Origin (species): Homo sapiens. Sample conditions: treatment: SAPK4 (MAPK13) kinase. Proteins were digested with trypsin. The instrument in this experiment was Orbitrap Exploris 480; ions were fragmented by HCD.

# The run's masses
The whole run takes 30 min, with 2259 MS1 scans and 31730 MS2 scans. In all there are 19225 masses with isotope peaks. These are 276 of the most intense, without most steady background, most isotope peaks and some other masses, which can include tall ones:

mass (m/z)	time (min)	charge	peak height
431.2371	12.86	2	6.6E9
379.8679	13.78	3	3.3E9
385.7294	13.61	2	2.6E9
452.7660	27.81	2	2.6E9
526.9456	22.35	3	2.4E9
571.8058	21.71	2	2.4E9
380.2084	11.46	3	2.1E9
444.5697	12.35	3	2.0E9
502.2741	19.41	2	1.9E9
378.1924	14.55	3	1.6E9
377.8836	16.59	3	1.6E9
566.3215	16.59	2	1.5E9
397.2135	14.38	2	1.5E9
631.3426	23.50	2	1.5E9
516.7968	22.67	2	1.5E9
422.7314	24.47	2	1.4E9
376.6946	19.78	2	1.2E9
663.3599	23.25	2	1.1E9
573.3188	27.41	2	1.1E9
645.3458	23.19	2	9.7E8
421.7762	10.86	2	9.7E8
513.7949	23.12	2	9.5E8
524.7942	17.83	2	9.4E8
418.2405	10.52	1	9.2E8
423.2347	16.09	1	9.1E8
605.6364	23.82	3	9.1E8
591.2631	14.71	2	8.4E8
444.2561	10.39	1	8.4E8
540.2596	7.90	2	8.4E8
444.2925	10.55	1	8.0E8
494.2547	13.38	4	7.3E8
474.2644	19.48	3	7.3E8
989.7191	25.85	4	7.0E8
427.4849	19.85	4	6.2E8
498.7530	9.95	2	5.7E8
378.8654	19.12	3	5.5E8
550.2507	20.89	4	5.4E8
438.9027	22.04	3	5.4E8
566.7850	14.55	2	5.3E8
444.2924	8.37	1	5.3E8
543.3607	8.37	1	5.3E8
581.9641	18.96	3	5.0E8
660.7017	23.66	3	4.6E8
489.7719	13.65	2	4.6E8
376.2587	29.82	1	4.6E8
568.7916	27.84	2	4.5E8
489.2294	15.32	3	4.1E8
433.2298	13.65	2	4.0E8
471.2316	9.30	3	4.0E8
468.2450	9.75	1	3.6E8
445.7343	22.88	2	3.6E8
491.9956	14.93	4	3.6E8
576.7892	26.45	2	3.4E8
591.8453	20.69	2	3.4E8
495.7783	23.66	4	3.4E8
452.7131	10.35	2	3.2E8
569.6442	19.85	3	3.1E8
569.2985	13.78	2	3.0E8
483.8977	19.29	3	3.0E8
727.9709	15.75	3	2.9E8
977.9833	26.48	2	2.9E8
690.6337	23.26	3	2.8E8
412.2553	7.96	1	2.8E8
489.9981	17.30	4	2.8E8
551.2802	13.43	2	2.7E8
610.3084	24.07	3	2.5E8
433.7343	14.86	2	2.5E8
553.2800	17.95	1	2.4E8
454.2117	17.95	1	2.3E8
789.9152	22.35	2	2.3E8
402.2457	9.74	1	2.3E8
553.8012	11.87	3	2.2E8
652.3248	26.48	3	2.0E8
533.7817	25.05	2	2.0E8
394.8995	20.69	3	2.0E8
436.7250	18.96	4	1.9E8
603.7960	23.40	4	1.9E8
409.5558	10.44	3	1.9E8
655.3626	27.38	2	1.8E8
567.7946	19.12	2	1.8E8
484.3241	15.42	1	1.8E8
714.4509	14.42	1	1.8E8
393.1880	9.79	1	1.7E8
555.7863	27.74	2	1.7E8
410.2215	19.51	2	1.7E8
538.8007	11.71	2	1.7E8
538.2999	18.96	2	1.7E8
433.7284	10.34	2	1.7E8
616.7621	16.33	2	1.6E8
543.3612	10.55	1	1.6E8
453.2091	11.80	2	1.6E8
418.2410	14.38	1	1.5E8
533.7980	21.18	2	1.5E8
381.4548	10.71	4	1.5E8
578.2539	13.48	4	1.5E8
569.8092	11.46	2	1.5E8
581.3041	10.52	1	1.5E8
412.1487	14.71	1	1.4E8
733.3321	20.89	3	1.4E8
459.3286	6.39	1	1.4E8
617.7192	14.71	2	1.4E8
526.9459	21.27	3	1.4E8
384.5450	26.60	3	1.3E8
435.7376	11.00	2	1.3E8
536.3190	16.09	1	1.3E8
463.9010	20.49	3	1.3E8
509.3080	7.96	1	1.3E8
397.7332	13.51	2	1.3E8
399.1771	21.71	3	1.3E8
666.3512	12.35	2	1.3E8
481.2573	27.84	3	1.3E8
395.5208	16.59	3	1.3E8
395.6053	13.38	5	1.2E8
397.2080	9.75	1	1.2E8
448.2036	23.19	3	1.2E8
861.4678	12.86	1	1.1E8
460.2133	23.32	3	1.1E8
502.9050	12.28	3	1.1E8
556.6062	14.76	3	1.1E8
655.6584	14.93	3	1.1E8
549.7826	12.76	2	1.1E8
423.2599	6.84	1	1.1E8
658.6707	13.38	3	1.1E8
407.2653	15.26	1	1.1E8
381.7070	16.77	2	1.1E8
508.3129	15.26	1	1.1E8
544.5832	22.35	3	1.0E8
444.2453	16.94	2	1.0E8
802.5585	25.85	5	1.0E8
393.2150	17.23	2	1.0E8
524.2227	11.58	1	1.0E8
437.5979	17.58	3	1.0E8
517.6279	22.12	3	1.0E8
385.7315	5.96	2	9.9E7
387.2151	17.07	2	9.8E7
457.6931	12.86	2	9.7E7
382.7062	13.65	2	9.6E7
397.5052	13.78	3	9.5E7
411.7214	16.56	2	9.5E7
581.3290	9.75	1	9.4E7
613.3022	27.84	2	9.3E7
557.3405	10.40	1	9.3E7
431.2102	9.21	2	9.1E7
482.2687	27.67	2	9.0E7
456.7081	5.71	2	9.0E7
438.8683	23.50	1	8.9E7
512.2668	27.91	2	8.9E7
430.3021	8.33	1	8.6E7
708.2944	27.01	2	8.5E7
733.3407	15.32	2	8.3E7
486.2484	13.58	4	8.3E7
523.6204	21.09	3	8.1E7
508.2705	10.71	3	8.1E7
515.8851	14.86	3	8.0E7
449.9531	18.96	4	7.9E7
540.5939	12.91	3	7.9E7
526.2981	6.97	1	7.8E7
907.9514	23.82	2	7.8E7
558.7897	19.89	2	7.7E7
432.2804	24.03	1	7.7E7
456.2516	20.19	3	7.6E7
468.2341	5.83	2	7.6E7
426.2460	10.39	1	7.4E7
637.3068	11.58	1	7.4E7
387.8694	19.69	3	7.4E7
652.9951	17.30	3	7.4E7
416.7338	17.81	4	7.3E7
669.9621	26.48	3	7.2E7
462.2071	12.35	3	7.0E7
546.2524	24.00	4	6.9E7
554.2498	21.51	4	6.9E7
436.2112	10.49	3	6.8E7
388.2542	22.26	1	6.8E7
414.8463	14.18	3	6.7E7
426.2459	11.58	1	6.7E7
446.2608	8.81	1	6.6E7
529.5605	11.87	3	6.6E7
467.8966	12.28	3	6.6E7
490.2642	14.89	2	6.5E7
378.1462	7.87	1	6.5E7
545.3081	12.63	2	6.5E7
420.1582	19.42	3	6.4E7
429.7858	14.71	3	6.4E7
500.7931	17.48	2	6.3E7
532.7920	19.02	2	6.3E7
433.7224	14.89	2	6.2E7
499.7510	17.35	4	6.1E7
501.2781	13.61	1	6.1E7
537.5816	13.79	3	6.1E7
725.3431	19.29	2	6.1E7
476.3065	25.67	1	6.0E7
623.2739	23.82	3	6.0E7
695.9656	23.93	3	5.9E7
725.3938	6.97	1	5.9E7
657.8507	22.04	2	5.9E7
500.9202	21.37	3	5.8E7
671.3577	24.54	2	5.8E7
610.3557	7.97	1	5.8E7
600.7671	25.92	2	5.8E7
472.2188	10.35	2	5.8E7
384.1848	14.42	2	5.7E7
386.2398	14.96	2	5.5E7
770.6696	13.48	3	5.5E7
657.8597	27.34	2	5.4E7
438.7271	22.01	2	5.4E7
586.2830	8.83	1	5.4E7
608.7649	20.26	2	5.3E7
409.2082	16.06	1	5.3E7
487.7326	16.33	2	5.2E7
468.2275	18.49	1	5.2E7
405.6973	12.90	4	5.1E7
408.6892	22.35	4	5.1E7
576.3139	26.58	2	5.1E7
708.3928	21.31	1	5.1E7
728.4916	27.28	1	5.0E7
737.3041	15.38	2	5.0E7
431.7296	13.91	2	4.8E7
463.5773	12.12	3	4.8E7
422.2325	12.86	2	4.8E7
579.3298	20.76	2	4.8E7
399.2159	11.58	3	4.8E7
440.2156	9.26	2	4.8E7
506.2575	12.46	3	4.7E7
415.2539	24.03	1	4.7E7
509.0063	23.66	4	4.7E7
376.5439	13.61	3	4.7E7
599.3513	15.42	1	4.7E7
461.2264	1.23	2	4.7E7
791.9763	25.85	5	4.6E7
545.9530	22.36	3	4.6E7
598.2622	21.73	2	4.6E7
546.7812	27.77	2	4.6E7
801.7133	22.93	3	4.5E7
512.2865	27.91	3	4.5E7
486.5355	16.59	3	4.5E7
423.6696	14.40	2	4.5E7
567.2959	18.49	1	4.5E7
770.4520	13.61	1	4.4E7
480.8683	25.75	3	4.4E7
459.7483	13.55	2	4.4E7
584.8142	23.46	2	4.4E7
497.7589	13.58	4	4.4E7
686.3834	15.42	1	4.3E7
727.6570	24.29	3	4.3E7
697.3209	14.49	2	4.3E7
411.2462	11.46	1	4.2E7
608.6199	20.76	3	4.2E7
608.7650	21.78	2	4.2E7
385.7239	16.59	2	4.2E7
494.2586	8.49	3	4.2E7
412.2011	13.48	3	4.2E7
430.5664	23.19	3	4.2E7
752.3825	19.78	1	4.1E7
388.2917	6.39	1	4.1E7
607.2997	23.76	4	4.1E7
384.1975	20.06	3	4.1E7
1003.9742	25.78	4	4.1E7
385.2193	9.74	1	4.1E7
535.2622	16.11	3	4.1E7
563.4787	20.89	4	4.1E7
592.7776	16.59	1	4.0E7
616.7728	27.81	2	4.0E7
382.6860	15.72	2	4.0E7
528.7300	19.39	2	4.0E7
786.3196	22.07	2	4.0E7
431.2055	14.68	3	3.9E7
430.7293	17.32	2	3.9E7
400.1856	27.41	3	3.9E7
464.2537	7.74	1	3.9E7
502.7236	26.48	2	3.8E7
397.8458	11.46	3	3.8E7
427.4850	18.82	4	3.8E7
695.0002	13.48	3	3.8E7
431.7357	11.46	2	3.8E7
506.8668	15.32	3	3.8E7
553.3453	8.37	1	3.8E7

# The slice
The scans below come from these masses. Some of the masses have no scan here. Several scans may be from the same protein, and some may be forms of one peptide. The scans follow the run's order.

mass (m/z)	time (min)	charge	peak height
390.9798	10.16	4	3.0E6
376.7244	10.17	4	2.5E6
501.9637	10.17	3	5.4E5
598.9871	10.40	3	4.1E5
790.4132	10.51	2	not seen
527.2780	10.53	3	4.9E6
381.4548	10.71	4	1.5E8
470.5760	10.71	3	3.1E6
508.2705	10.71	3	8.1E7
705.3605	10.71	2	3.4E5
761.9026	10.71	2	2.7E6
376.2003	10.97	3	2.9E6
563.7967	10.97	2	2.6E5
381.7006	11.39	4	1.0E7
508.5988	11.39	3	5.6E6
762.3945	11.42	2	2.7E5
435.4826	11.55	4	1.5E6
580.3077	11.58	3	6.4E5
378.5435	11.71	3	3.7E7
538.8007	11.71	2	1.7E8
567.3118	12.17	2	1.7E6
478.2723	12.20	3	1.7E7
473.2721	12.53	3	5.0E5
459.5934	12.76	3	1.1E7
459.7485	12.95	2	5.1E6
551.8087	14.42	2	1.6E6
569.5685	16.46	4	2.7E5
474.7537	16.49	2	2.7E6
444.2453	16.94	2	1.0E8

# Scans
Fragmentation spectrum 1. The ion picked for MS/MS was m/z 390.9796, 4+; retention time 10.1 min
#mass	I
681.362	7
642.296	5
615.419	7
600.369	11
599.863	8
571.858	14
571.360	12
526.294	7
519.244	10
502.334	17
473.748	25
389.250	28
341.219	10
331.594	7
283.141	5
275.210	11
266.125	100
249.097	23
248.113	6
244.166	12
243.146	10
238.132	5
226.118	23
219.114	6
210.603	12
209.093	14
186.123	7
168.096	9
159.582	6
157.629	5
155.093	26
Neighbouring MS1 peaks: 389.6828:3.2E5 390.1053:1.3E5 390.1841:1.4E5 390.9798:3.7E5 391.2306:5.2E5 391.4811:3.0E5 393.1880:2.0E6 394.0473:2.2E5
Annotated peaks:
  275.210 y2
  389.250 y3
  502.334 y4
  615.419 y5
  571.360 y10++
  599.863 y11++
  266.125 b2
  210.603 b4++
  473.748 b9++
  248.113 b2-H2O
  249.097 b2-NH3
  238.132 a2
  226.118 int QP
  243.146 int GK[+57.0215]
  283.141 int QPG
  341.219 int VQI
  571.858 y10++ isotope
  600.369 y11++ isotope
Top candidate: HQPGGGK[+57.0215]VQIINKK
Match probability: 70%
Alternative assignments: something unlisted [30%]
Source protein: Microtubule-associated protein tau (MAPT, P10636), if the peptide is right

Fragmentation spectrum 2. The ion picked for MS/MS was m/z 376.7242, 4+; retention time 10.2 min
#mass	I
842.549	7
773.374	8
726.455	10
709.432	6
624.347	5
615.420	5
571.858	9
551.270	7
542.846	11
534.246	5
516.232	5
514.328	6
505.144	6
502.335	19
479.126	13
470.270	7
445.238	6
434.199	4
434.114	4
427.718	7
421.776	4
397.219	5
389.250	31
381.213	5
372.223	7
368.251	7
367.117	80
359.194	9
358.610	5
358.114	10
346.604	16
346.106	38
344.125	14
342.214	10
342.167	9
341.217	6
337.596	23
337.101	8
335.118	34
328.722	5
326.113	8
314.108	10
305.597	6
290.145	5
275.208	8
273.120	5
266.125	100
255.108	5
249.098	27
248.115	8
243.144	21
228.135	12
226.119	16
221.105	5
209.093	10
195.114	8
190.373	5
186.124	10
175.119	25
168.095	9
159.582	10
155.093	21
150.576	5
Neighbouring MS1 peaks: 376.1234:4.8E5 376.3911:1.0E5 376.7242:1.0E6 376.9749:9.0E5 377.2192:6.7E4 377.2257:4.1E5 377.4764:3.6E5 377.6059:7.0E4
Annotated peaks:
  275.208 y2
  389.250 y3
  502.335 y4
  615.420 y5
  842.549 y7
  421.776 y7++
  514.328 y9++
  542.846 y10++
  266.125 b2
  534.246 b6
  381.213 b8++
  445.238 b9++
  726.455 y6-NH3
  248.115 b2-H2O
  249.098 b2-NH3
  516.232 b6-H2O
  372.223 parent-H2O++++
  243.144 int GGK
  341.217 int VQI
  342.214 int GGKV
  397.219 int PGGGK
Top candidate: HQPGGGKVQIINKK
Match probability: 99%
Alternative assignments: none
Source protein: Microtubule-associated protein tau (MAPT, P10636)

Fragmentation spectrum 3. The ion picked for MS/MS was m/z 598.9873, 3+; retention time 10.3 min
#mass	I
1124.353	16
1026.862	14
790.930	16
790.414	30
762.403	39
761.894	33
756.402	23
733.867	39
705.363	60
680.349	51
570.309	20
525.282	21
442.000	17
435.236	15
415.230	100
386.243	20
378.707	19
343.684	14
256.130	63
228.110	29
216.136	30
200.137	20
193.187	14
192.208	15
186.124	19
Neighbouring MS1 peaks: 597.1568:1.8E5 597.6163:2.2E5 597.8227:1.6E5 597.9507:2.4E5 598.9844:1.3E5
Annotated peaks:
  415.230 y5
  680.349 y7
  705.363 y13++
  733.867 y14++
  790.414 y15++
  216.136 b2
  386.243 b4
  186.124 y2-H2O
Top candidate: SKIGSTENLK[+57.0215]HQPGGGK
Match probability: 20%
Alternative assignments: SKIGSTE[+57.0215]NLKHQPGGGK [15%]; something unlisted [65%]
Source protein: Microtubule-associated protein tau (MAPT, P10636), if the peptide is right

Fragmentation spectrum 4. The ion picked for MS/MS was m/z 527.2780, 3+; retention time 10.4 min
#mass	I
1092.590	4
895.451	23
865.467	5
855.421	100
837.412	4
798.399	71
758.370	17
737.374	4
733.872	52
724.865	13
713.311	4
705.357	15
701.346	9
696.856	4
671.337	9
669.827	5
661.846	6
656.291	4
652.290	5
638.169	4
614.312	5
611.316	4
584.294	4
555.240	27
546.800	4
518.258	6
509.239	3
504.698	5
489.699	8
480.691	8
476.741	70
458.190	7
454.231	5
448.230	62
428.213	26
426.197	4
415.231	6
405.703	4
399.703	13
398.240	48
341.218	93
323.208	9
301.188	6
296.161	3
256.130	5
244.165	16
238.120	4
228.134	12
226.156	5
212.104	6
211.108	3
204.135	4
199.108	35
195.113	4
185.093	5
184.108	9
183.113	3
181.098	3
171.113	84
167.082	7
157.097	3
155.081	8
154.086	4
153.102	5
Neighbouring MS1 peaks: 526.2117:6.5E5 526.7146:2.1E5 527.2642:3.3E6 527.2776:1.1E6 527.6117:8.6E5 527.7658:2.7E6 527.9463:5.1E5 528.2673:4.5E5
Annotated peaks:
  204.135 y2
  415.231 y5
  737.374 y7
  865.467 y8
  1092.590 y10
  546.800 y10++
  611.316 y11++
  661.846 y12++
  705.357 y13++
  733.872 y14++
  171.113 b2
  696.856 y13-NH3++
  724.865 y14-H2O++
  153.102 b2-H2O
  212.104 int PGG
Top candidate: IGSTENLKH[+57.0215]QPGGGK
Match probability: 70%
Alternative assignments: IGSTENLK[+57.0215]HQPGGGK [5%]; something unlisted [25%]
Source protein: Microtubule-associated protein tau (MAPT, P10636), if the peptide is right

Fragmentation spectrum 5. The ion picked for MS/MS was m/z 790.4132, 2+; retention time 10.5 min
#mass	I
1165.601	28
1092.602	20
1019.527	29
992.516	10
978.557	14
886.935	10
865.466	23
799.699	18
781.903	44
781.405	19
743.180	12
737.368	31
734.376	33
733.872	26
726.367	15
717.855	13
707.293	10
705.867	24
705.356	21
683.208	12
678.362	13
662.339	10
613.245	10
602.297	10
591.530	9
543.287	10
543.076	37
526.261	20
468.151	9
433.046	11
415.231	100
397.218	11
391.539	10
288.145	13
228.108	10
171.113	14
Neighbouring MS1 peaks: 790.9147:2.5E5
Annotated peaks:
  415.231 y5
  543.287 y6
  737.368 y7
  865.466 y8
  978.557 y9
  1092.602 y10
  705.356 y13++
  733.872 y14++
  171.113 b2
  1165.601 b10
  526.261 y6-NH3
  1019.527 b9-H2O
  781.405 parent-H2O++
  781.903 parent-NH3++
  734.376 y14++ isotope
Top candidate: IGSTENLKH[+57.0215]QPGGGK
Match probability: 70%
Alternative assignments: something unlisted [30%]
Source protein: Microtubule-associated protein tau (MAPT, P10636), if the peptide is right

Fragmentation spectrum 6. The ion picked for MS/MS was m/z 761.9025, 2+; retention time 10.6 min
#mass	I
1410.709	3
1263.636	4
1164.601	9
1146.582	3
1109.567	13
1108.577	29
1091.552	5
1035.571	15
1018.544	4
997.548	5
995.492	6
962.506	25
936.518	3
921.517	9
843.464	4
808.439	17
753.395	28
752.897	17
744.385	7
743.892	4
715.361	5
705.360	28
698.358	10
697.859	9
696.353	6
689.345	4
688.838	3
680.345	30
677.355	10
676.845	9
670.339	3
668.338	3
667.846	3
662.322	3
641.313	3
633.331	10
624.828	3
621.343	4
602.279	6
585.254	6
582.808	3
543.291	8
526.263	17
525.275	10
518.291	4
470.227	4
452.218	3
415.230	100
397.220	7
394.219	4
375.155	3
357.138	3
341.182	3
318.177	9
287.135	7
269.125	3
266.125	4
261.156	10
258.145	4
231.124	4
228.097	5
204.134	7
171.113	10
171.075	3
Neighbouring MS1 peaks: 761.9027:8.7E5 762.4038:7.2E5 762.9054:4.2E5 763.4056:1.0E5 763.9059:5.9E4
Annotated peaks:
  204.134 y2
  261.156 y3
  318.177 y4
  415.230 y5
  543.291 y6
  680.345 y7
  808.439 y8
  921.517 y9
  1035.571 y10
  518.291 y10++
  1164.601 y11
  582.808 y11++
  633.331 y12++
  676.845 y13++
  705.360 y14++
  171.113 b2
  258.145 b3
  602.279 b6
  715.361 b7
  843.464 b8
  1108.577 b10
  688.838 b14++
  526.263 y6-NH3
  1018.544 y10-NH3
  1146.582 y11-H2O
  624.828 y12-NH3++
  667.846 y13-H2O++
  668.338 y13-NH3++
  696.353 y14-H2O++
  341.182 b4-H2O
  470.227 b5-H2O
  585.254 b6-NH3
  962.506 b9-H2O
  1091.552 b10-NH3
  752.897 parent-H2O++
  753.395 parent-NH3++
  266.125 int HQ
  269.125 int PGGG
  394.219 int KHQ
  689.345 b14++ isotope
Top candidate: IGSTENLKHQPGGGK
Match probability: 99%
Alternative assignments: none
Source protein: Microtubule-associated protein tau (MAPT, P10636)

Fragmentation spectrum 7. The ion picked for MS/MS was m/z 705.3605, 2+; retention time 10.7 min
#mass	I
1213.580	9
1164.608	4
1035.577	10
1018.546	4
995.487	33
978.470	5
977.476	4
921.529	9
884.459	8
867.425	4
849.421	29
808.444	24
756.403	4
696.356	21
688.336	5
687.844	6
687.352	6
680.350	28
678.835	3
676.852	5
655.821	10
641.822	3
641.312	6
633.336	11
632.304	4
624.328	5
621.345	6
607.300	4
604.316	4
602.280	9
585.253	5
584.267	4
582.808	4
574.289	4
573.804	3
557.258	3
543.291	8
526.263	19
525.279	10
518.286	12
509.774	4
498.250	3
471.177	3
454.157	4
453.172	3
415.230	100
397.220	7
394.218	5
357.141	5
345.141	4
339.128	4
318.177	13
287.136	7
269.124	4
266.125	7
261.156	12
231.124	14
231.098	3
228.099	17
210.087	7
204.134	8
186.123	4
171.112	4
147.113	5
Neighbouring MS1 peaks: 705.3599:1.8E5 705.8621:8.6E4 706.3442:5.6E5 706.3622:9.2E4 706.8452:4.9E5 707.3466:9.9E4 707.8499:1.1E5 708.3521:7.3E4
Compared with scan 6, this peptide measures about 113.08 Da lighter. The two peak together, so the shorter may have broken off the longer in the ion source. The peaks in common include scan 6's y8, y9, y10, y10++, y11, y11++, y12++ and y13++. Moved by the same mass, divided by the ion's charge: scan 6's b7 to 602.280 (b6 here), b10 to 995.487 (b9 here), b14++ to 632.304 (b13++ here).
Annotated peaks:
  147.113 y1
  204.134 y2
  261.156 y3
  318.177 y4
  415.230 y5
  543.291 y6
  680.350 y7
  808.444 y8
  921.529 y9
  1035.577 y10
  518.286 y10++
  1164.608 y11
  582.808 y11++
  633.336 y12++
  676.852 y13++
  602.280 b6
  867.425 b8
  995.487 b9
  498.250 b9++
  632.304 b13++
  186.123 y2-H2O
  526.263 y6-NH3
  1018.546 y10-NH3
  509.774 y10-NH3++
  573.804 y11-H2O++
  574.289 y11-NH3++
  624.328 y12-H2O++
  228.099 b3-H2O
  357.141 b4-H2O
  471.177 b5-H2O
  584.267 b6-H2O
  585.253 b6-NH3
  849.421 b8-H2O
  977.476 b9-H2O
  978.470 b9-NH3
  696.356 parent-H2O++
  231.098 int TE
  266.125 int HQ
  269.124 int PGGG
  345.141 int TEN
  394.218 int KHQ
Top candidate: GSTENLKHQPGGGK
Match probability: 99%
Alternative assignments: none
Source protein: Microtubule-associated protein tau (MAPT, P10636)

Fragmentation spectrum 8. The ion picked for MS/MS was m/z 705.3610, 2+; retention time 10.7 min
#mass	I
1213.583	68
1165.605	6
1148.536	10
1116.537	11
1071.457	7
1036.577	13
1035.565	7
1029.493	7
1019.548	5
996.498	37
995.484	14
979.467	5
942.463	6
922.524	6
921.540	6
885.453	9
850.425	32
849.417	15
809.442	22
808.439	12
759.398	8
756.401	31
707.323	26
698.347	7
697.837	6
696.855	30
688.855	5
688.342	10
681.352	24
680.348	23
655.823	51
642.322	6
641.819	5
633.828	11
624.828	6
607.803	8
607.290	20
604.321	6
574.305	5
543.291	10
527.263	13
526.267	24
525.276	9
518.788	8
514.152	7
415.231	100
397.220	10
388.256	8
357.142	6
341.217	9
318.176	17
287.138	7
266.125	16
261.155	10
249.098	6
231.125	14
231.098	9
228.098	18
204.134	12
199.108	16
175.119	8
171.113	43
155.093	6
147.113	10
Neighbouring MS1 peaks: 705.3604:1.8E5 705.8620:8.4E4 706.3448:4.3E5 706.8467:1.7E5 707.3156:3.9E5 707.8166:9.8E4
Same precursor as scan 7 and at about the same time. Recurring here: scan 7's y3, y4, y5, y6, y7, y8, y9 and y10.
Annotated peaks:
  147.113 y1
  204.134 y2
  261.155 y3
  318.176 y4
  415.231 y5
  543.291 y6
  680.348 y7
  808.439 y8
  921.540 y9
  1035.565 y10
  995.484 b9
  526.267 y6-NH3
  574.305 y11-NH3++
  624.828 y12-NH3++
  228.098 b3-H2O
  357.142 b4-H2O
  849.417 b8-H2O
  696.855 parent-NH3++
Top candidate: GSTENLKHQPGGGK
Match probability: 99%
Alternative assignments: none
Source protein: Microtubule-associated protein tau (MAPT, P10636)

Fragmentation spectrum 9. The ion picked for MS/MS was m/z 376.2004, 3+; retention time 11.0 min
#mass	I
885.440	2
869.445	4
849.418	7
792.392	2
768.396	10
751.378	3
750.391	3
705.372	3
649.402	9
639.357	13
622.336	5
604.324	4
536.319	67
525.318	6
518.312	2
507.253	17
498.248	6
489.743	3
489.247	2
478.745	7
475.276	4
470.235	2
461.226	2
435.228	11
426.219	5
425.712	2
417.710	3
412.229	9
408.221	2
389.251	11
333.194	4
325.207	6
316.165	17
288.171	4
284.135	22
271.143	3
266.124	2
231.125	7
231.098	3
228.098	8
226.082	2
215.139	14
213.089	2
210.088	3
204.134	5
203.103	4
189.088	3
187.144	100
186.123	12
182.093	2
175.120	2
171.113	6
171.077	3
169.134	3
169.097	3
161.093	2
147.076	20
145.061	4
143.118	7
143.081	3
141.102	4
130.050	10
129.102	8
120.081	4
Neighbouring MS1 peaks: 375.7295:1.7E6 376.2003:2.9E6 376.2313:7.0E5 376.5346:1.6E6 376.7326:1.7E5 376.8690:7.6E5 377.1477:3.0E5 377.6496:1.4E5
Against scan 6, this peptide measures about 396.21 Da lighter. Shared peaks include scan 6's b2. Moved by the same mass: that scan's y6 to 147.076 (y1 here), y7 to 284.135 (y2 here), y8 to 412.229 (y3 here), y9 to 525.318 (y4 here), y10 to 639.357 (y5 here).
Annotated peaks:
  147.076 y1
  284.135 y2
  412.229 y3
  525.318 y4
  639.357 y5
  768.396 y6
  869.445 y7
  435.228 y7++
  478.745 y8++
  507.253 y9++
  171.113 b2
  130.050 y1-NH3
  266.124 y2-H2O
  622.336 y5-NH3
  750.391 y6-H2O
  751.378 y6-NH3
  426.219 y7-H2O++
  470.235 y8-NH3++
  498.248 y9-H2O++
  143.118 a2
Top candidate: IGSTENLKHQ
Match probability: 99%
Alternative assignments: none
Source protein: Microtubule-associated protein tau (MAPT, P10636)

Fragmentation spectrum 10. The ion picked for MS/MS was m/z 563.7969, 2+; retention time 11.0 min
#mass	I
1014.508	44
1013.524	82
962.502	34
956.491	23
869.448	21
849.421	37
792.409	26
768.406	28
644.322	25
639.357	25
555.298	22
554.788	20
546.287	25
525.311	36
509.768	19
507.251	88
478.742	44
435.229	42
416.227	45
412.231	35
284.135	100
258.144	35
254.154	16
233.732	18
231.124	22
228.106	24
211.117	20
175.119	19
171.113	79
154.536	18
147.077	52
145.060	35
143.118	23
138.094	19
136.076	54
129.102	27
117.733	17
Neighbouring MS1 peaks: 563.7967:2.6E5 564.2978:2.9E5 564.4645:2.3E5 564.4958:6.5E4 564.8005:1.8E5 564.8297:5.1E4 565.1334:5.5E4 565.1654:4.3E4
The same neutral mass as scan 9, in a different charge state and at about the same time. Shared peaks include scan 9's y3, y4, y5, y6, y7, y7++, y8++ and y9++.
Annotated peaks:
  147.077 y1
  284.135 y2
  412.231 y3
  525.311 y4
  639.357 y5
  768.406 y6
  869.448 y7
  435.229 y7++
  956.491 y8
  478.742 y8++
  507.251 y9++
  171.113 b2
  258.144 b3
  962.502 b9-H2O
  143.118 a2
  554.788 parent-H2O++
  145.060 int GS
Top candidate: IGSTENLKHQ
Match probability: 99%
Alternative assignments: none
Source protein: Microtubule-associated protein tau (MAPT, P10636)

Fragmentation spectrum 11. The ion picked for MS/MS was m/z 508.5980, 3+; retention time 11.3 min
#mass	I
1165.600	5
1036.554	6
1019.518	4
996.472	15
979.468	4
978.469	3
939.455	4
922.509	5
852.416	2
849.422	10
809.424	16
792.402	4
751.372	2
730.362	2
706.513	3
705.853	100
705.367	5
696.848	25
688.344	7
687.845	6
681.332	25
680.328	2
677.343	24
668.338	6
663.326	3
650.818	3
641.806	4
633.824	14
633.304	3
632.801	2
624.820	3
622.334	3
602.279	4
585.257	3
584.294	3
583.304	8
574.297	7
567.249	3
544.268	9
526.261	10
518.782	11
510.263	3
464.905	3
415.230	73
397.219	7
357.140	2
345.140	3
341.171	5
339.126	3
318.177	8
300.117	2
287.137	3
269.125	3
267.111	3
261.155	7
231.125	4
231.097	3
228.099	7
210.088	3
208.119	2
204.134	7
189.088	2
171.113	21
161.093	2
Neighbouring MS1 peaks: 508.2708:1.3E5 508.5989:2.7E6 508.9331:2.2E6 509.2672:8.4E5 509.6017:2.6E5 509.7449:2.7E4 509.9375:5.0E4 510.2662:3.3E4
Against scan 6, the neutral mass is about 0.98 Da heavier. The peaks in common include scan 6's b2, b6, y2, y3, y4 and y5. Shifted by that mass: scan 6's y6 to 544.268, y7 to 681.332, y8 to 809.424, y9 to 922.509, y10 to 1036.554.
Annotated peaks:
  204.134 y2
  261.155 y3
  318.177 y4
  415.230 y5
  208.119 y5++
  544.268 y6
  681.332 y7
  341.171 y7++
  809.424 y8
  922.509 y9
  1036.554 y10
  518.782 y10++
  1165.600 y11
  583.304 y11++
  633.824 y12++
  677.343 y13++
  705.853 y14++
  171.113 b2
  602.279 b6
  792.402 y8-NH3
  1019.518 y10-NH3
  510.263 y10-NH3++
  574.297 y11-H2O++
  624.820 y12-H2O++
  668.338 y13-H2O++
  696.848 y14-H2O++
  585.257 b6-NH3
  680.328 b14-H2O++
  161.093 int ST-CO
  189.088 int ST
  231.097 int TE
  267.111 int HQ[+0.9840]
  269.125 int PGGG
  345.140 int TEN
Top candidate: IGSTENLKHQ[+0.9840]PGGGK
Match probability: 99%
Alternative assignments: none
Source protein: Microtubule-associated protein tau (MAPT, P10636)

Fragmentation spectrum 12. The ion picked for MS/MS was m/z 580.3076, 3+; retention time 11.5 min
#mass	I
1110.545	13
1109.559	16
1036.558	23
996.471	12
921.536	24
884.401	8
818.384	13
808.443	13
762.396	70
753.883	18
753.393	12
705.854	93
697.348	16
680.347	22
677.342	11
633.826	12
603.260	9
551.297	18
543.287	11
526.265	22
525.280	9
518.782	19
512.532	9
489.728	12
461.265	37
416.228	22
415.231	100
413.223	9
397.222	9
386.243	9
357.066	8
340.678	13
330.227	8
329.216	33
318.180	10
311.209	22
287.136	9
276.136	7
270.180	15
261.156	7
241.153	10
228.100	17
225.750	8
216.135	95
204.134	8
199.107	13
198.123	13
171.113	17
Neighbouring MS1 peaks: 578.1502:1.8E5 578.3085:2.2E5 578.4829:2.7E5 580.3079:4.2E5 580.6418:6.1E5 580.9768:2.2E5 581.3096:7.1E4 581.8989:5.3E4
Against scan 11, the neutral mass is about 215.13 Da heavier. The peaks in common include scan 11's y3, y4, y5, y10, y10++, y12++, y13++ and y14++. Shifted by that mass: that scan's b2 to 386.243 (b4 here).
Annotated peaks:
  204.134 y2
  261.156 y3
  318.180 y4
  415.231 y5
  543.287 y6
  680.347 y7
  340.678 y7++
  808.443 y8
  921.536 y9
  461.265 y9++
  1036.558 y10
  518.782 y10++
  633.826 y12++
  677.342 y13++
  705.854 y14++
  762.396 y15++
  551.297 y16+++
  216.135 b2
  329.216 b3
  386.243 b4
  818.384 b8
  526.265 y6-NH3
  697.348 y14-NH3++
  753.393 y15-H2O++
  753.883 y15-NH3++
  198.123 b2-H2O
  199.107 b2-NH3
  311.209 b3-H2O
  171.113 int IG
Top candidate: SKIGSTEN[+0.9840]LKHQPGGGK
Match probability: 99%
Alternative assignments: none
Source protein: Microtubule-associated protein tau (MAPT, P10636)

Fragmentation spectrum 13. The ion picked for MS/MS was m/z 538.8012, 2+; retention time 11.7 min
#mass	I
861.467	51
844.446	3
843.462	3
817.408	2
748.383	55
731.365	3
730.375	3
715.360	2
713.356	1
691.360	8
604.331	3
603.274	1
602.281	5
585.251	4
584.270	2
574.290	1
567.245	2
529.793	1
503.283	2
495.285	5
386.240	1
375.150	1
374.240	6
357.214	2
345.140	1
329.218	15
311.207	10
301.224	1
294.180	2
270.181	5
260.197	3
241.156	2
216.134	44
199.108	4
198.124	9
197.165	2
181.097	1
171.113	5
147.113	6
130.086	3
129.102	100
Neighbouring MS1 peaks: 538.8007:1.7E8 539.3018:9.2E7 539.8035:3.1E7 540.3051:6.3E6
Against scan 12, this peptide measures about 662.31 Da lighter. The peaks in common include that scan's b2, b3 and b4. Moved by the same mass: that scan's y10 to 374.240 (y3 here).
Annotated peaks:
  147.113 y1
  260.197 y2
  374.240 y3
  503.283 y4
  604.331 y5
  691.360 y6
  748.383 y7
  861.467 y8
  495.285 y9++
  216.134 b2
  329.218 b3
  386.240 b4
  817.408 b8
  129.102 y1-H2O
  130.086 y1-NH3
  357.214 y3-NH3
  730.375 y7-H2O
  843.462 y8-H2O
  844.446 y8-NH3
  198.124 b2-H2O
  199.108 b2-NH3
  311.207 b3-H2O
  301.224 a3
  529.793 parent-H2O++
  171.113 int IG
  345.140 int TEN
  375.150 int GSTE
Top candidate: SKIGSTENLK
Match probability: 99%
Alternative assignments: none
Source protein: Microtubule-associated protein tau (MAPT, P10636)

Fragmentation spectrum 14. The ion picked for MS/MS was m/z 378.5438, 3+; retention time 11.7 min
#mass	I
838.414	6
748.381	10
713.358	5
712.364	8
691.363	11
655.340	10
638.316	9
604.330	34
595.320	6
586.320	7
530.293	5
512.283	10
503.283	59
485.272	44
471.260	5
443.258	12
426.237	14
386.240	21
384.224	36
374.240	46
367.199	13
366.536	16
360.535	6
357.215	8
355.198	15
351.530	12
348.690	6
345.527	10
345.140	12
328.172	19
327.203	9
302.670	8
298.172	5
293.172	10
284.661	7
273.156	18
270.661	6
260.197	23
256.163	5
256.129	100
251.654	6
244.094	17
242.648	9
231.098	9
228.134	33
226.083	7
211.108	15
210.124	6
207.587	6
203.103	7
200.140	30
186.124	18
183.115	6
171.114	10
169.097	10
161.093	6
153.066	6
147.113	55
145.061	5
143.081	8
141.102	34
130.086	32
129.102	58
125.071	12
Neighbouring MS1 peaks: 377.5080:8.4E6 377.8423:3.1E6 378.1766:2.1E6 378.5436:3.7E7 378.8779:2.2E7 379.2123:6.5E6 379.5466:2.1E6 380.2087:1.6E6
Against scan 13, the neutral mass is about 57.02 Da heavier. The peaks in common include scan 13's y1, y2, y3, y4, y5, y6 and y7. Shifted by that mass: scan 13's b2 to 273.156, b3 to 386.240, b4 to 443.258.
Annotated peaks:
  147.113 y1
  260.197 y2
  374.240 y3
  503.283 y4
  604.330 y5
  302.670 y5++
  691.363 y6
  748.381 y7
  145.061 b1
  273.156 b2
  386.240 b3
  443.258 b4
  530.293 b5
  129.102 y1-H2O
  130.086 y1-NH3
  357.215 y3-NH3
  485.272 y4-H2O
  586.320 y5-H2O
  256.129 b2-NH3
  426.237 b4-NH3
  512.283 b5-H2O
  171.114 int IG
  200.140 int NL-CO
  203.103 int TE-CO
  226.083 int EN-H2O
  228.134 int NL
  231.098 int TE
  244.094 int EN
  345.140 int TEN
Top candidate: [+57.0215]-SKIGSTENLK
Match probability: 60%
Alternative assignments: SK[+57.0215]IGSTENLK [30%]
Source protein: Microtubule-associated protein tau (MAPT, P10636)

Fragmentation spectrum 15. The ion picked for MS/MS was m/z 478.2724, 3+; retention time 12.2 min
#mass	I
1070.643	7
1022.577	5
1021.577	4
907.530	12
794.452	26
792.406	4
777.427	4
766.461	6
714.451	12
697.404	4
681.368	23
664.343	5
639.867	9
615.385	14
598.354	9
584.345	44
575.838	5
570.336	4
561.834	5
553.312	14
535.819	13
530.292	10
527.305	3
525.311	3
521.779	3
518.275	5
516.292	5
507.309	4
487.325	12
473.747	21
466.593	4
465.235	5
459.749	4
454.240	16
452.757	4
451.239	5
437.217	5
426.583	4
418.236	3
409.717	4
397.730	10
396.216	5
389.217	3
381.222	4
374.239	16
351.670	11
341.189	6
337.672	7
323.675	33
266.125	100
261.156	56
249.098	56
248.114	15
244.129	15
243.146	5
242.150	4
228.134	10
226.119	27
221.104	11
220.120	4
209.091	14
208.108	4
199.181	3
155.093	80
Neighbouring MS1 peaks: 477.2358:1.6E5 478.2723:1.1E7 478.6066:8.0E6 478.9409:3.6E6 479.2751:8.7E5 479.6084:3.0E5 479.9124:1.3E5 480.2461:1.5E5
Annotated peaks:
  261.156 y2
  374.239 y3
  487.325 y4
  615.385 y5
  714.451 y6
  507.309 y9++
  1070.643 y10
  535.819 y10++
  584.345 y11++
  266.125 b2
  409.717 b8++
  473.747 b9++
  530.292 b10++
  243.146 y2-H2O
  244.129 y2-NH3
  598.354 y5-NH3
  527.305 y10-NH3++
  575.838 y11-NH3++
  639.867 y12-NH3++
  248.114 b2-H2O
  249.098 b2-NH3
  351.670 b7-NH3++
  465.235 b9-NH3++
  521.779 b10-NH3++
  226.119 int QP
  228.134 int VQ
  242.150 int QI
  454.240 int PGGGK[+57.0215]
  553.312 int PGGGK[+57.0215]V
Top candidate: HQPGGGK[+57.0215]VQIINK
Match probability: 70%
Alternative assignments: something unlisted [30%]
Source protein: Microtubule-associated protein tau (MAPT, P10636), if the peptide is right

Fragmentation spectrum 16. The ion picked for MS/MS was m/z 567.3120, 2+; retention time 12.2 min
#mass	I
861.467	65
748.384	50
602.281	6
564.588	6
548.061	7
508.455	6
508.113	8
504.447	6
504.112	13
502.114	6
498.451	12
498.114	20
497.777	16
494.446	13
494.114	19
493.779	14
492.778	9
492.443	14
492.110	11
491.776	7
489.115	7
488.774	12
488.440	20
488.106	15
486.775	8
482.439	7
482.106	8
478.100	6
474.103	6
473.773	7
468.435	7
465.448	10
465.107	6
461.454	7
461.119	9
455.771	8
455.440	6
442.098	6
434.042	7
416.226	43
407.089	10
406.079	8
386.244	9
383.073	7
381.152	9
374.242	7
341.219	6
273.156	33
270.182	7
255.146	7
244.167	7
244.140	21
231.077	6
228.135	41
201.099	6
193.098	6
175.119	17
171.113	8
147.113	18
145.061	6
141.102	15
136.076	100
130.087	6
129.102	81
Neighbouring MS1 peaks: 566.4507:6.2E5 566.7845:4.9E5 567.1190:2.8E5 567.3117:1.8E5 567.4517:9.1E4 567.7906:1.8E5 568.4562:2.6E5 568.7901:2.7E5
Annotated peaks:
  147.113 y1
  374.242 y3
  748.384 y7
  861.467 y8
  145.061 b1
  273.156 b2
  386.244 b3
  129.102 y1-H2O
  130.087 y1-NH3
  486.775 y9-NH3++
  255.146 b2-H2O
Top candidate: [+57.0215]-SKIGSTENLK
Match probability: 50%
Alternative assignments: SK[+57.0215]IGSTENLK [40%]
Source protein: Microtubule-associated protein tau (MAPT, P10636)

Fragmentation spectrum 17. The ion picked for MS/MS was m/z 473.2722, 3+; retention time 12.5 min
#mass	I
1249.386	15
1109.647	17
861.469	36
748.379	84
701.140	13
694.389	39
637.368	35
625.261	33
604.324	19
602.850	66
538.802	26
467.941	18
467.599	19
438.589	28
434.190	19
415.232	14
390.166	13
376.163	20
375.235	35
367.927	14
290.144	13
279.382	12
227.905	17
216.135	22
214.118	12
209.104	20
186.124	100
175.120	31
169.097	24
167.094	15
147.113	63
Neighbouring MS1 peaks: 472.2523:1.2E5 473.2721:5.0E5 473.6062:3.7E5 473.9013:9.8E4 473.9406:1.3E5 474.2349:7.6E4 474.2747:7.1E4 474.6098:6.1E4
Against scan 13, this peptide measures about 341.21 Da heavier. Shared peaks include that scan's y1, y5, y7 and y8.
Annotated peaks:
  147.113 y1
  604.324 y5
  748.379 y7
  861.469 y8
  538.802 y10++
  602.850 y11++
  214.118 b2
  186.124 a2
  467.599 parent-NH3+++
  216.135 int KS
Top candidate: NVKSKIGSTENLK
Match probability: 99%
Alternative assignments: none
Source protein: Microtubule-associated protein tau (MAPT, P10636)

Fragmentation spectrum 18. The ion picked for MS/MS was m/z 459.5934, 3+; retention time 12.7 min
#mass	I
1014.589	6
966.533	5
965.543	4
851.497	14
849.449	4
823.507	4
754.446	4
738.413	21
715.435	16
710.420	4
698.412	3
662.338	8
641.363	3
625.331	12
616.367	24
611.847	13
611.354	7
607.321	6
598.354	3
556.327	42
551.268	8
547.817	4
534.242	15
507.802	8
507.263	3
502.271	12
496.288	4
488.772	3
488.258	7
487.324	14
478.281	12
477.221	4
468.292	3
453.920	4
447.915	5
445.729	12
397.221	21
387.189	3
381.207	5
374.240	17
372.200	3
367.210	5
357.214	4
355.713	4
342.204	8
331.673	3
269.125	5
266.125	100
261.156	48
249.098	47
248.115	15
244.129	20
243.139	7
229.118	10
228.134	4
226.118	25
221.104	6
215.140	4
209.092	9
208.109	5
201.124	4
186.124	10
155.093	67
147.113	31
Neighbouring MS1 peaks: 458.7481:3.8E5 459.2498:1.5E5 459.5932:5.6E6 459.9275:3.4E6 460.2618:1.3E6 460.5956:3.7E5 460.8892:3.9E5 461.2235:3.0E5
Compared with scan 2, this peptide measures about 127.11 Da lighter. Recurring here: scan 2's b2, b6 and b8++. Moved by the same mass: scan 2's y7 to 715.435 (y6 here).
Annotated peaks:
  147.113 y1
  261.156 y2
  374.240 y3
  487.324 y4
  616.367 y5
  715.435 y6
  1014.589 y10
  507.802 y10++
  556.327 y11++
  266.125 b2
  477.221 b5
  534.242 b6
  662.338 b7
  331.673 b7++
  381.207 b8++
  445.729 b9++
  502.271 b10++
  244.129 y2-NH3
  357.214 y3-NH3
  698.412 y6-NH3
  547.817 y11-NH3++
  611.847 y12-NH3++
  248.115 b2-H2O
  249.098 b2-NH3
  372.200 b8-H2O++
  607.321 b12-NH3++
  453.920 parent-NH3+++
  186.124 int GK
  201.124 int VQ[+0.9840]-CO
  226.118 int QP
  228.134 int IN
  229.118 int VQ[+0.9840]
  269.125 int PGGG
  342.204 int VQ[+0.9840]I
  397.221 int PGGGK
  496.288 int PGGGKV
Top candidate: HQPGGGKVQ[+0.9840]IINK
Match probability: 99%
Alternative assignments: none
Source protein: Microtubule-associated protein tau (MAPT, P10636)

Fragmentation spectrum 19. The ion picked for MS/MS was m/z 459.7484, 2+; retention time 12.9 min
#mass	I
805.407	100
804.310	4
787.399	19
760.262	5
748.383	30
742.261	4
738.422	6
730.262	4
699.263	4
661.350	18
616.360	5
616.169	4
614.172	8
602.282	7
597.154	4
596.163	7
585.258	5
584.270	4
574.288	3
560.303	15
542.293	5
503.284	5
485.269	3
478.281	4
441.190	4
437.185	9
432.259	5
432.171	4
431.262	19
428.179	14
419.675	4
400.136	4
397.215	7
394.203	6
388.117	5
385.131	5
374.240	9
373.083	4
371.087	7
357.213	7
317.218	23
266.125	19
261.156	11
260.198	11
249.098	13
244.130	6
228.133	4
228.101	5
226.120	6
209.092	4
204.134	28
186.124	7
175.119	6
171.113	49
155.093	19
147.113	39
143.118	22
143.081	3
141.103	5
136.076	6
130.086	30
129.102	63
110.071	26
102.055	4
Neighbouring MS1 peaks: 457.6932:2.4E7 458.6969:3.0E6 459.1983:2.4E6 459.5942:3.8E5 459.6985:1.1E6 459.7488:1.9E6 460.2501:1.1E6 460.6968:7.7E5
Compared with scan 13, the neutral mass is about 158.11 Da lighter. The peaks in common include scan 13's y1, y2 and y3. Shifted by that mass: that scan's b3 to 171.113 (b2 here).
Annotated peaks:
  147.113 y1
  260.198 y2
  374.240 y3
  560.303 y4
  661.350 y5
  748.383 y6
  805.407 y7
  171.113 b2
  129.102 y1-H2O
  130.086 y1-NH3
  357.213 y3-NH3
  542.293 y4-H2O
  787.399 y7-H2O
  394.203 y7-H2O++
  143.118 a2
  228.133 int NL
  432.171 int GSTE[+57.0215]
Top candidate: IGSTE[+57.0215]NLK
Match probability: 70%
Alternative assignments: something unlisted [30%]
Source protein: Microtubule-associated protein tau (MAPT, P10636), if the peptide is right

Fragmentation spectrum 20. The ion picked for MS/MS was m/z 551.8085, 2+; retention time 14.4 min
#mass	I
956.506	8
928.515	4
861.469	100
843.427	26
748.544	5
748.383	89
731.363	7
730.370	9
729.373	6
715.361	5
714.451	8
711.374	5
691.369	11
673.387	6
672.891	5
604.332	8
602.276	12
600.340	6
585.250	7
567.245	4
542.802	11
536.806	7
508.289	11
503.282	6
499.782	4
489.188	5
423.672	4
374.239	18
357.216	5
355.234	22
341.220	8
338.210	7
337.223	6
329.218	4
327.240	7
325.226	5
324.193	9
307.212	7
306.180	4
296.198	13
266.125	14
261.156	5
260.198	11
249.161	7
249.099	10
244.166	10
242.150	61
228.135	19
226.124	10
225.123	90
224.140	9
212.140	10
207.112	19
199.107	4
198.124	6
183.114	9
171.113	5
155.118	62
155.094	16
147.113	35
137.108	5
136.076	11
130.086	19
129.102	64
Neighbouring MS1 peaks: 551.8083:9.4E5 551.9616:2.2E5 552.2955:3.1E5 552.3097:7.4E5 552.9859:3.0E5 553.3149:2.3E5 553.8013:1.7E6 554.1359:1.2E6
Against scan 13, this peptide measures about 26.01 Da heavier. Recurring here: that scan's y1, y2, y3, y4, y5, y6, y7 and y8. Moved by the same mass: that scan's b2 to 242.150, b3 to 355.234, b8 to 843.427.
Annotated peaks:
  147.113 y1
  260.198 y2
  374.239 y3
  503.282 y4
  604.332 y5
  691.369 y6
  748.383 y7
  861.469 y8
  242.150 b2
  355.234 b3
  600.340 b6
  729.373 b7
  843.427 b8
  956.506 b9
  129.102 y1-H2O
  130.086 y1-NH3
  357.216 y3-NH3
  730.370 y7-H2O
  731.363 y7-NH3
  224.140 b2-H2O
  225.123 b2-NH3
  337.223 b3-H2O
  338.210 b3-NH3
  711.374 b7-H2O
  327.240 a3
  928.515 a9
  542.802 parent-H2O++
  171.113 int IG
  228.135 int NL
Top candidate: [+26.0157]-SKIGSTENLK
Match probability: 85%
Alternative assignments: something unlisted [15%]
Source protein: Microtubule-associated protein tau (MAPT, P10636)

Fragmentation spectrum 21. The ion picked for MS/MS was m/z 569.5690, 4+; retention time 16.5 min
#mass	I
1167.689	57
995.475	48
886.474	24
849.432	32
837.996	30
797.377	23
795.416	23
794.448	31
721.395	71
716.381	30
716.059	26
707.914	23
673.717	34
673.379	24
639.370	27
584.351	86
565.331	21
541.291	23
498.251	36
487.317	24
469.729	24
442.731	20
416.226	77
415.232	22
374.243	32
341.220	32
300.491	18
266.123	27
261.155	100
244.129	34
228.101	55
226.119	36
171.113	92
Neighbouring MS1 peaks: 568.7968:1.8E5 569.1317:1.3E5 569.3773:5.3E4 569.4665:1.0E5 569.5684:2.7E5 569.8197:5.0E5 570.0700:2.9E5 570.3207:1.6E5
Annotated peaks:
  261.155 y2
  374.243 y3
  487.317 y4
  1167.689 y11
  584.351 y11++
  673.379 y18+++
  721.395 y20+++
  171.113 b2
  244.129 y2-NH3
  886.474 b17-NH3++
  226.119 int QP
  341.220 int VQI
  673.717 y18+++ isotope
Top candidate: IGSTENLKHQPGGGK[+57.0215]VQIINK
Match probability: 35%
Alternative assignments: something unlisted [65%]
Source protein: Microtubule-associated protein tau (MAPT, P10636), if the peptide is right

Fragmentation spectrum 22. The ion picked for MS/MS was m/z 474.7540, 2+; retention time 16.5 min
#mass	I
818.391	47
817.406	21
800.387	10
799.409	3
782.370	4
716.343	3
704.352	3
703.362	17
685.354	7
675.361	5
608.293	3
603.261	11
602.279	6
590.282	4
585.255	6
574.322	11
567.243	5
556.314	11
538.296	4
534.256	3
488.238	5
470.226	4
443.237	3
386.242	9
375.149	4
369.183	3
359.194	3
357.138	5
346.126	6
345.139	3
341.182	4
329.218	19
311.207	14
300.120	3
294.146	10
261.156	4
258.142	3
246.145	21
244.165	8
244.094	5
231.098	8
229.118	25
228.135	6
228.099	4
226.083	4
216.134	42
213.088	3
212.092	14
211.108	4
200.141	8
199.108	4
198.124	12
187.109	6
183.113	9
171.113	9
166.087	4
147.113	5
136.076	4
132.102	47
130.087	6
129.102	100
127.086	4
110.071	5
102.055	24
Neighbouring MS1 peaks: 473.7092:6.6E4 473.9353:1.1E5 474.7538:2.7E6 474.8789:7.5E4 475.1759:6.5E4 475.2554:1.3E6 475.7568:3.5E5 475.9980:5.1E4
Compared with scan 13, this peptide measures about 128.09 Da lighter. Recurring here: that scan's b2, b3, b4 and b8. Shifted by that mass: that scan's y2 to 132.102 (y1 here), y3 to 246.145 (y2 here).
Annotated peaks:
  132.102 y1
  246.145 y2
  216.134 b2
  329.218 b3
  386.242 b4
  574.322 b6
  703.362 b7
  817.406 b8
  229.118 y2-NH3
  602.279 y6-H2O
  603.261 y6-NH3
  716.343 y7-NH3
  198.124 b2-H2O
  199.108 b2-NH3
  311.207 b3-H2O
  228.135 b5-H2O++
  556.314 b6-H2O
  685.354 b7-H2O
  171.113 int IG
  213.088 int TE-H2O
  226.083 int EN-H2O
  231.098 int TE
  244.094 int EN
  345.139 int TEN
  359.194 int IGST
  375.149 int GSTE
  102.055 imm(E)
Top candidate: SKIGSTENL
Match probability: 99%
Alternative assignments: none
Source protein: Microtubule-associated protein tau (MAPT, P10636)

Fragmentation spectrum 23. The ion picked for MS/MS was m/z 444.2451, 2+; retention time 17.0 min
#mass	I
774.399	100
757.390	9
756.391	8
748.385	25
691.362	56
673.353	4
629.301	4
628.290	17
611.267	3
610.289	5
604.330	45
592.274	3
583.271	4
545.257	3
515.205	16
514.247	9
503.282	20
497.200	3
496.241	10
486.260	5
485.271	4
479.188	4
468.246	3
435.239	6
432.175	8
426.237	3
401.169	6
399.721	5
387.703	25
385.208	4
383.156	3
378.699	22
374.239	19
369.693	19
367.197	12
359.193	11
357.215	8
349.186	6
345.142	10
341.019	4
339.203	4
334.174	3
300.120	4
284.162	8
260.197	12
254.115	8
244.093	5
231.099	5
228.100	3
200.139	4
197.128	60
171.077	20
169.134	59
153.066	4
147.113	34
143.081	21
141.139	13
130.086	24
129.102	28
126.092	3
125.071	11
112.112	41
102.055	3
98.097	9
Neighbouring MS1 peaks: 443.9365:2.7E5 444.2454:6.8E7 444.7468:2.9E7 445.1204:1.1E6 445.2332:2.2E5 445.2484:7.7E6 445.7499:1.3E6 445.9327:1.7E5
Annotated peaks:
  147.113 y1
  260.197 y2
  374.239 y3
  503.282 y4
  604.330 y5
  691.362 y6
  748.385 y7
  197.128 b2
  284.162 b3
  385.208 b4
  514.247 b5
  628.290 b6
  129.102 y1-H2O
  130.086 y1-NH3
  357.215 y3-NH3
  485.271 y4-H2O
  486.260 y4-NH3
  673.353 y6-H2O
  367.197 b4-H2O
  496.241 b5-H2O
  610.289 b6-H2O
  611.267 b6-NH3
  112.112 a1
  169.134 a2
  435.239 parent-H2O++
  231.099 int TE
  244.093 int EN
  345.142 int TEN
  432.175 int STEN
  102.055 imm(E)
Top candidate: [+26.0157]-IGSTENLK
Match probability: 35%
Alternative assignments: something unlisted [65%]
Source protein: Microtubule-associated protein tau (MAPT, P10636), if the peptide is right

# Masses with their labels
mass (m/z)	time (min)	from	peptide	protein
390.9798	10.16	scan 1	HQPGGGK[+57.0215]VQIINKK (uncertain)	MAPT, if the peptide is right
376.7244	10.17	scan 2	HQPGGGKVQIINKK	MAPT
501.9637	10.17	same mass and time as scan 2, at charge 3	HQPGGGKVQIINKK	MAPT
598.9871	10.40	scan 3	SKIGSTENLK[+57.0215]HQPGGGK (only a guess)	MAPT, if the peptide is right
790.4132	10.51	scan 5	IGSTENLKH[+57.0215]QPGGGK (uncertain)	MAPT, if the peptide is right
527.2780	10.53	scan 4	IGSTENLKH[+57.0215]QPGGGK (uncertain)	MAPT, if the peptide is right
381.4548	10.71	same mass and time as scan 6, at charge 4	IGSTENLKHQPGGGK	MAPT
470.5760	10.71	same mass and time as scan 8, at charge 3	GSTENLKHQPGGGK	MAPT
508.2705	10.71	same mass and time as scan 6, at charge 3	IGSTENLKHQPGGGK	MAPT
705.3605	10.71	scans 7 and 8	GSTENLKHQPGGGK	MAPT
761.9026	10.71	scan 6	IGSTENLKHQPGGGK	MAPT
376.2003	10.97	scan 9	IGSTENLKHQ	MAPT
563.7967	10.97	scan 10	IGSTENLKHQ	MAPT
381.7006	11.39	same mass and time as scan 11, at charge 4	IGSTENLKHQ[+0.9840]PGGGK	MAPT
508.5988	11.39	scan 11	IGSTENLKHQ[+0.9840]PGGGK	MAPT
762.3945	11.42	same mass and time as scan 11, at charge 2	IGSTENLKHQ[+0.9840]PGGGK	MAPT
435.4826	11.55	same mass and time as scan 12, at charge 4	SKIGSTEN[+0.9840]LKHQPGGGK	MAPT
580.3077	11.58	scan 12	SKIGSTEN[+0.9840]LKHQPGGGK	MAPT
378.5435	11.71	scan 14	[+57.0215]-SKIGSTENLK (site uncertain)	MAPT
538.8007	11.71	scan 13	SKIGSTENLK	MAPT
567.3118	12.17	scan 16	[+57.0215]-SKIGSTENLK (site uncertain)	MAPT
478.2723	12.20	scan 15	HQPGGGK[+57.0215]VQIINK (uncertain)	MAPT, if the peptide is right
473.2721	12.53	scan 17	NVKSKIGSTENLK	MAPT
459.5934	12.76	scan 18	HQPGGGKVQ[+0.9840]IINK	MAPT
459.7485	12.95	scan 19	IGSTE[+57.0215]NLK (uncertain)	MAPT, if the peptide is right
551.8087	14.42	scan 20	[+26.0157]-SKIGSTENLK	MAPT
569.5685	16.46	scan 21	IGSTENLKHQPGGGK[+57.0215]VQIINK (only a guess)	MAPT, if the peptide is right
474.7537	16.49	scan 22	SKIGSTENL	MAPT
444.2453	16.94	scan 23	[+26.0157]-IGSTENLK (only a guess)	MAPT, if the peptide is right

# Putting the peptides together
- Scans 2, 6, 7, 8, 9, 10, 11, 12, 13, 14, 16, 17, 18, 20 and 22: 9 peptides of Microtubule-associated protein tau (MAPT, P10636). These scans cover residues 572-598 of its 758 residues. Scans 1, 3, 4, 5, 15, 19, 21 and 23 may belong here too.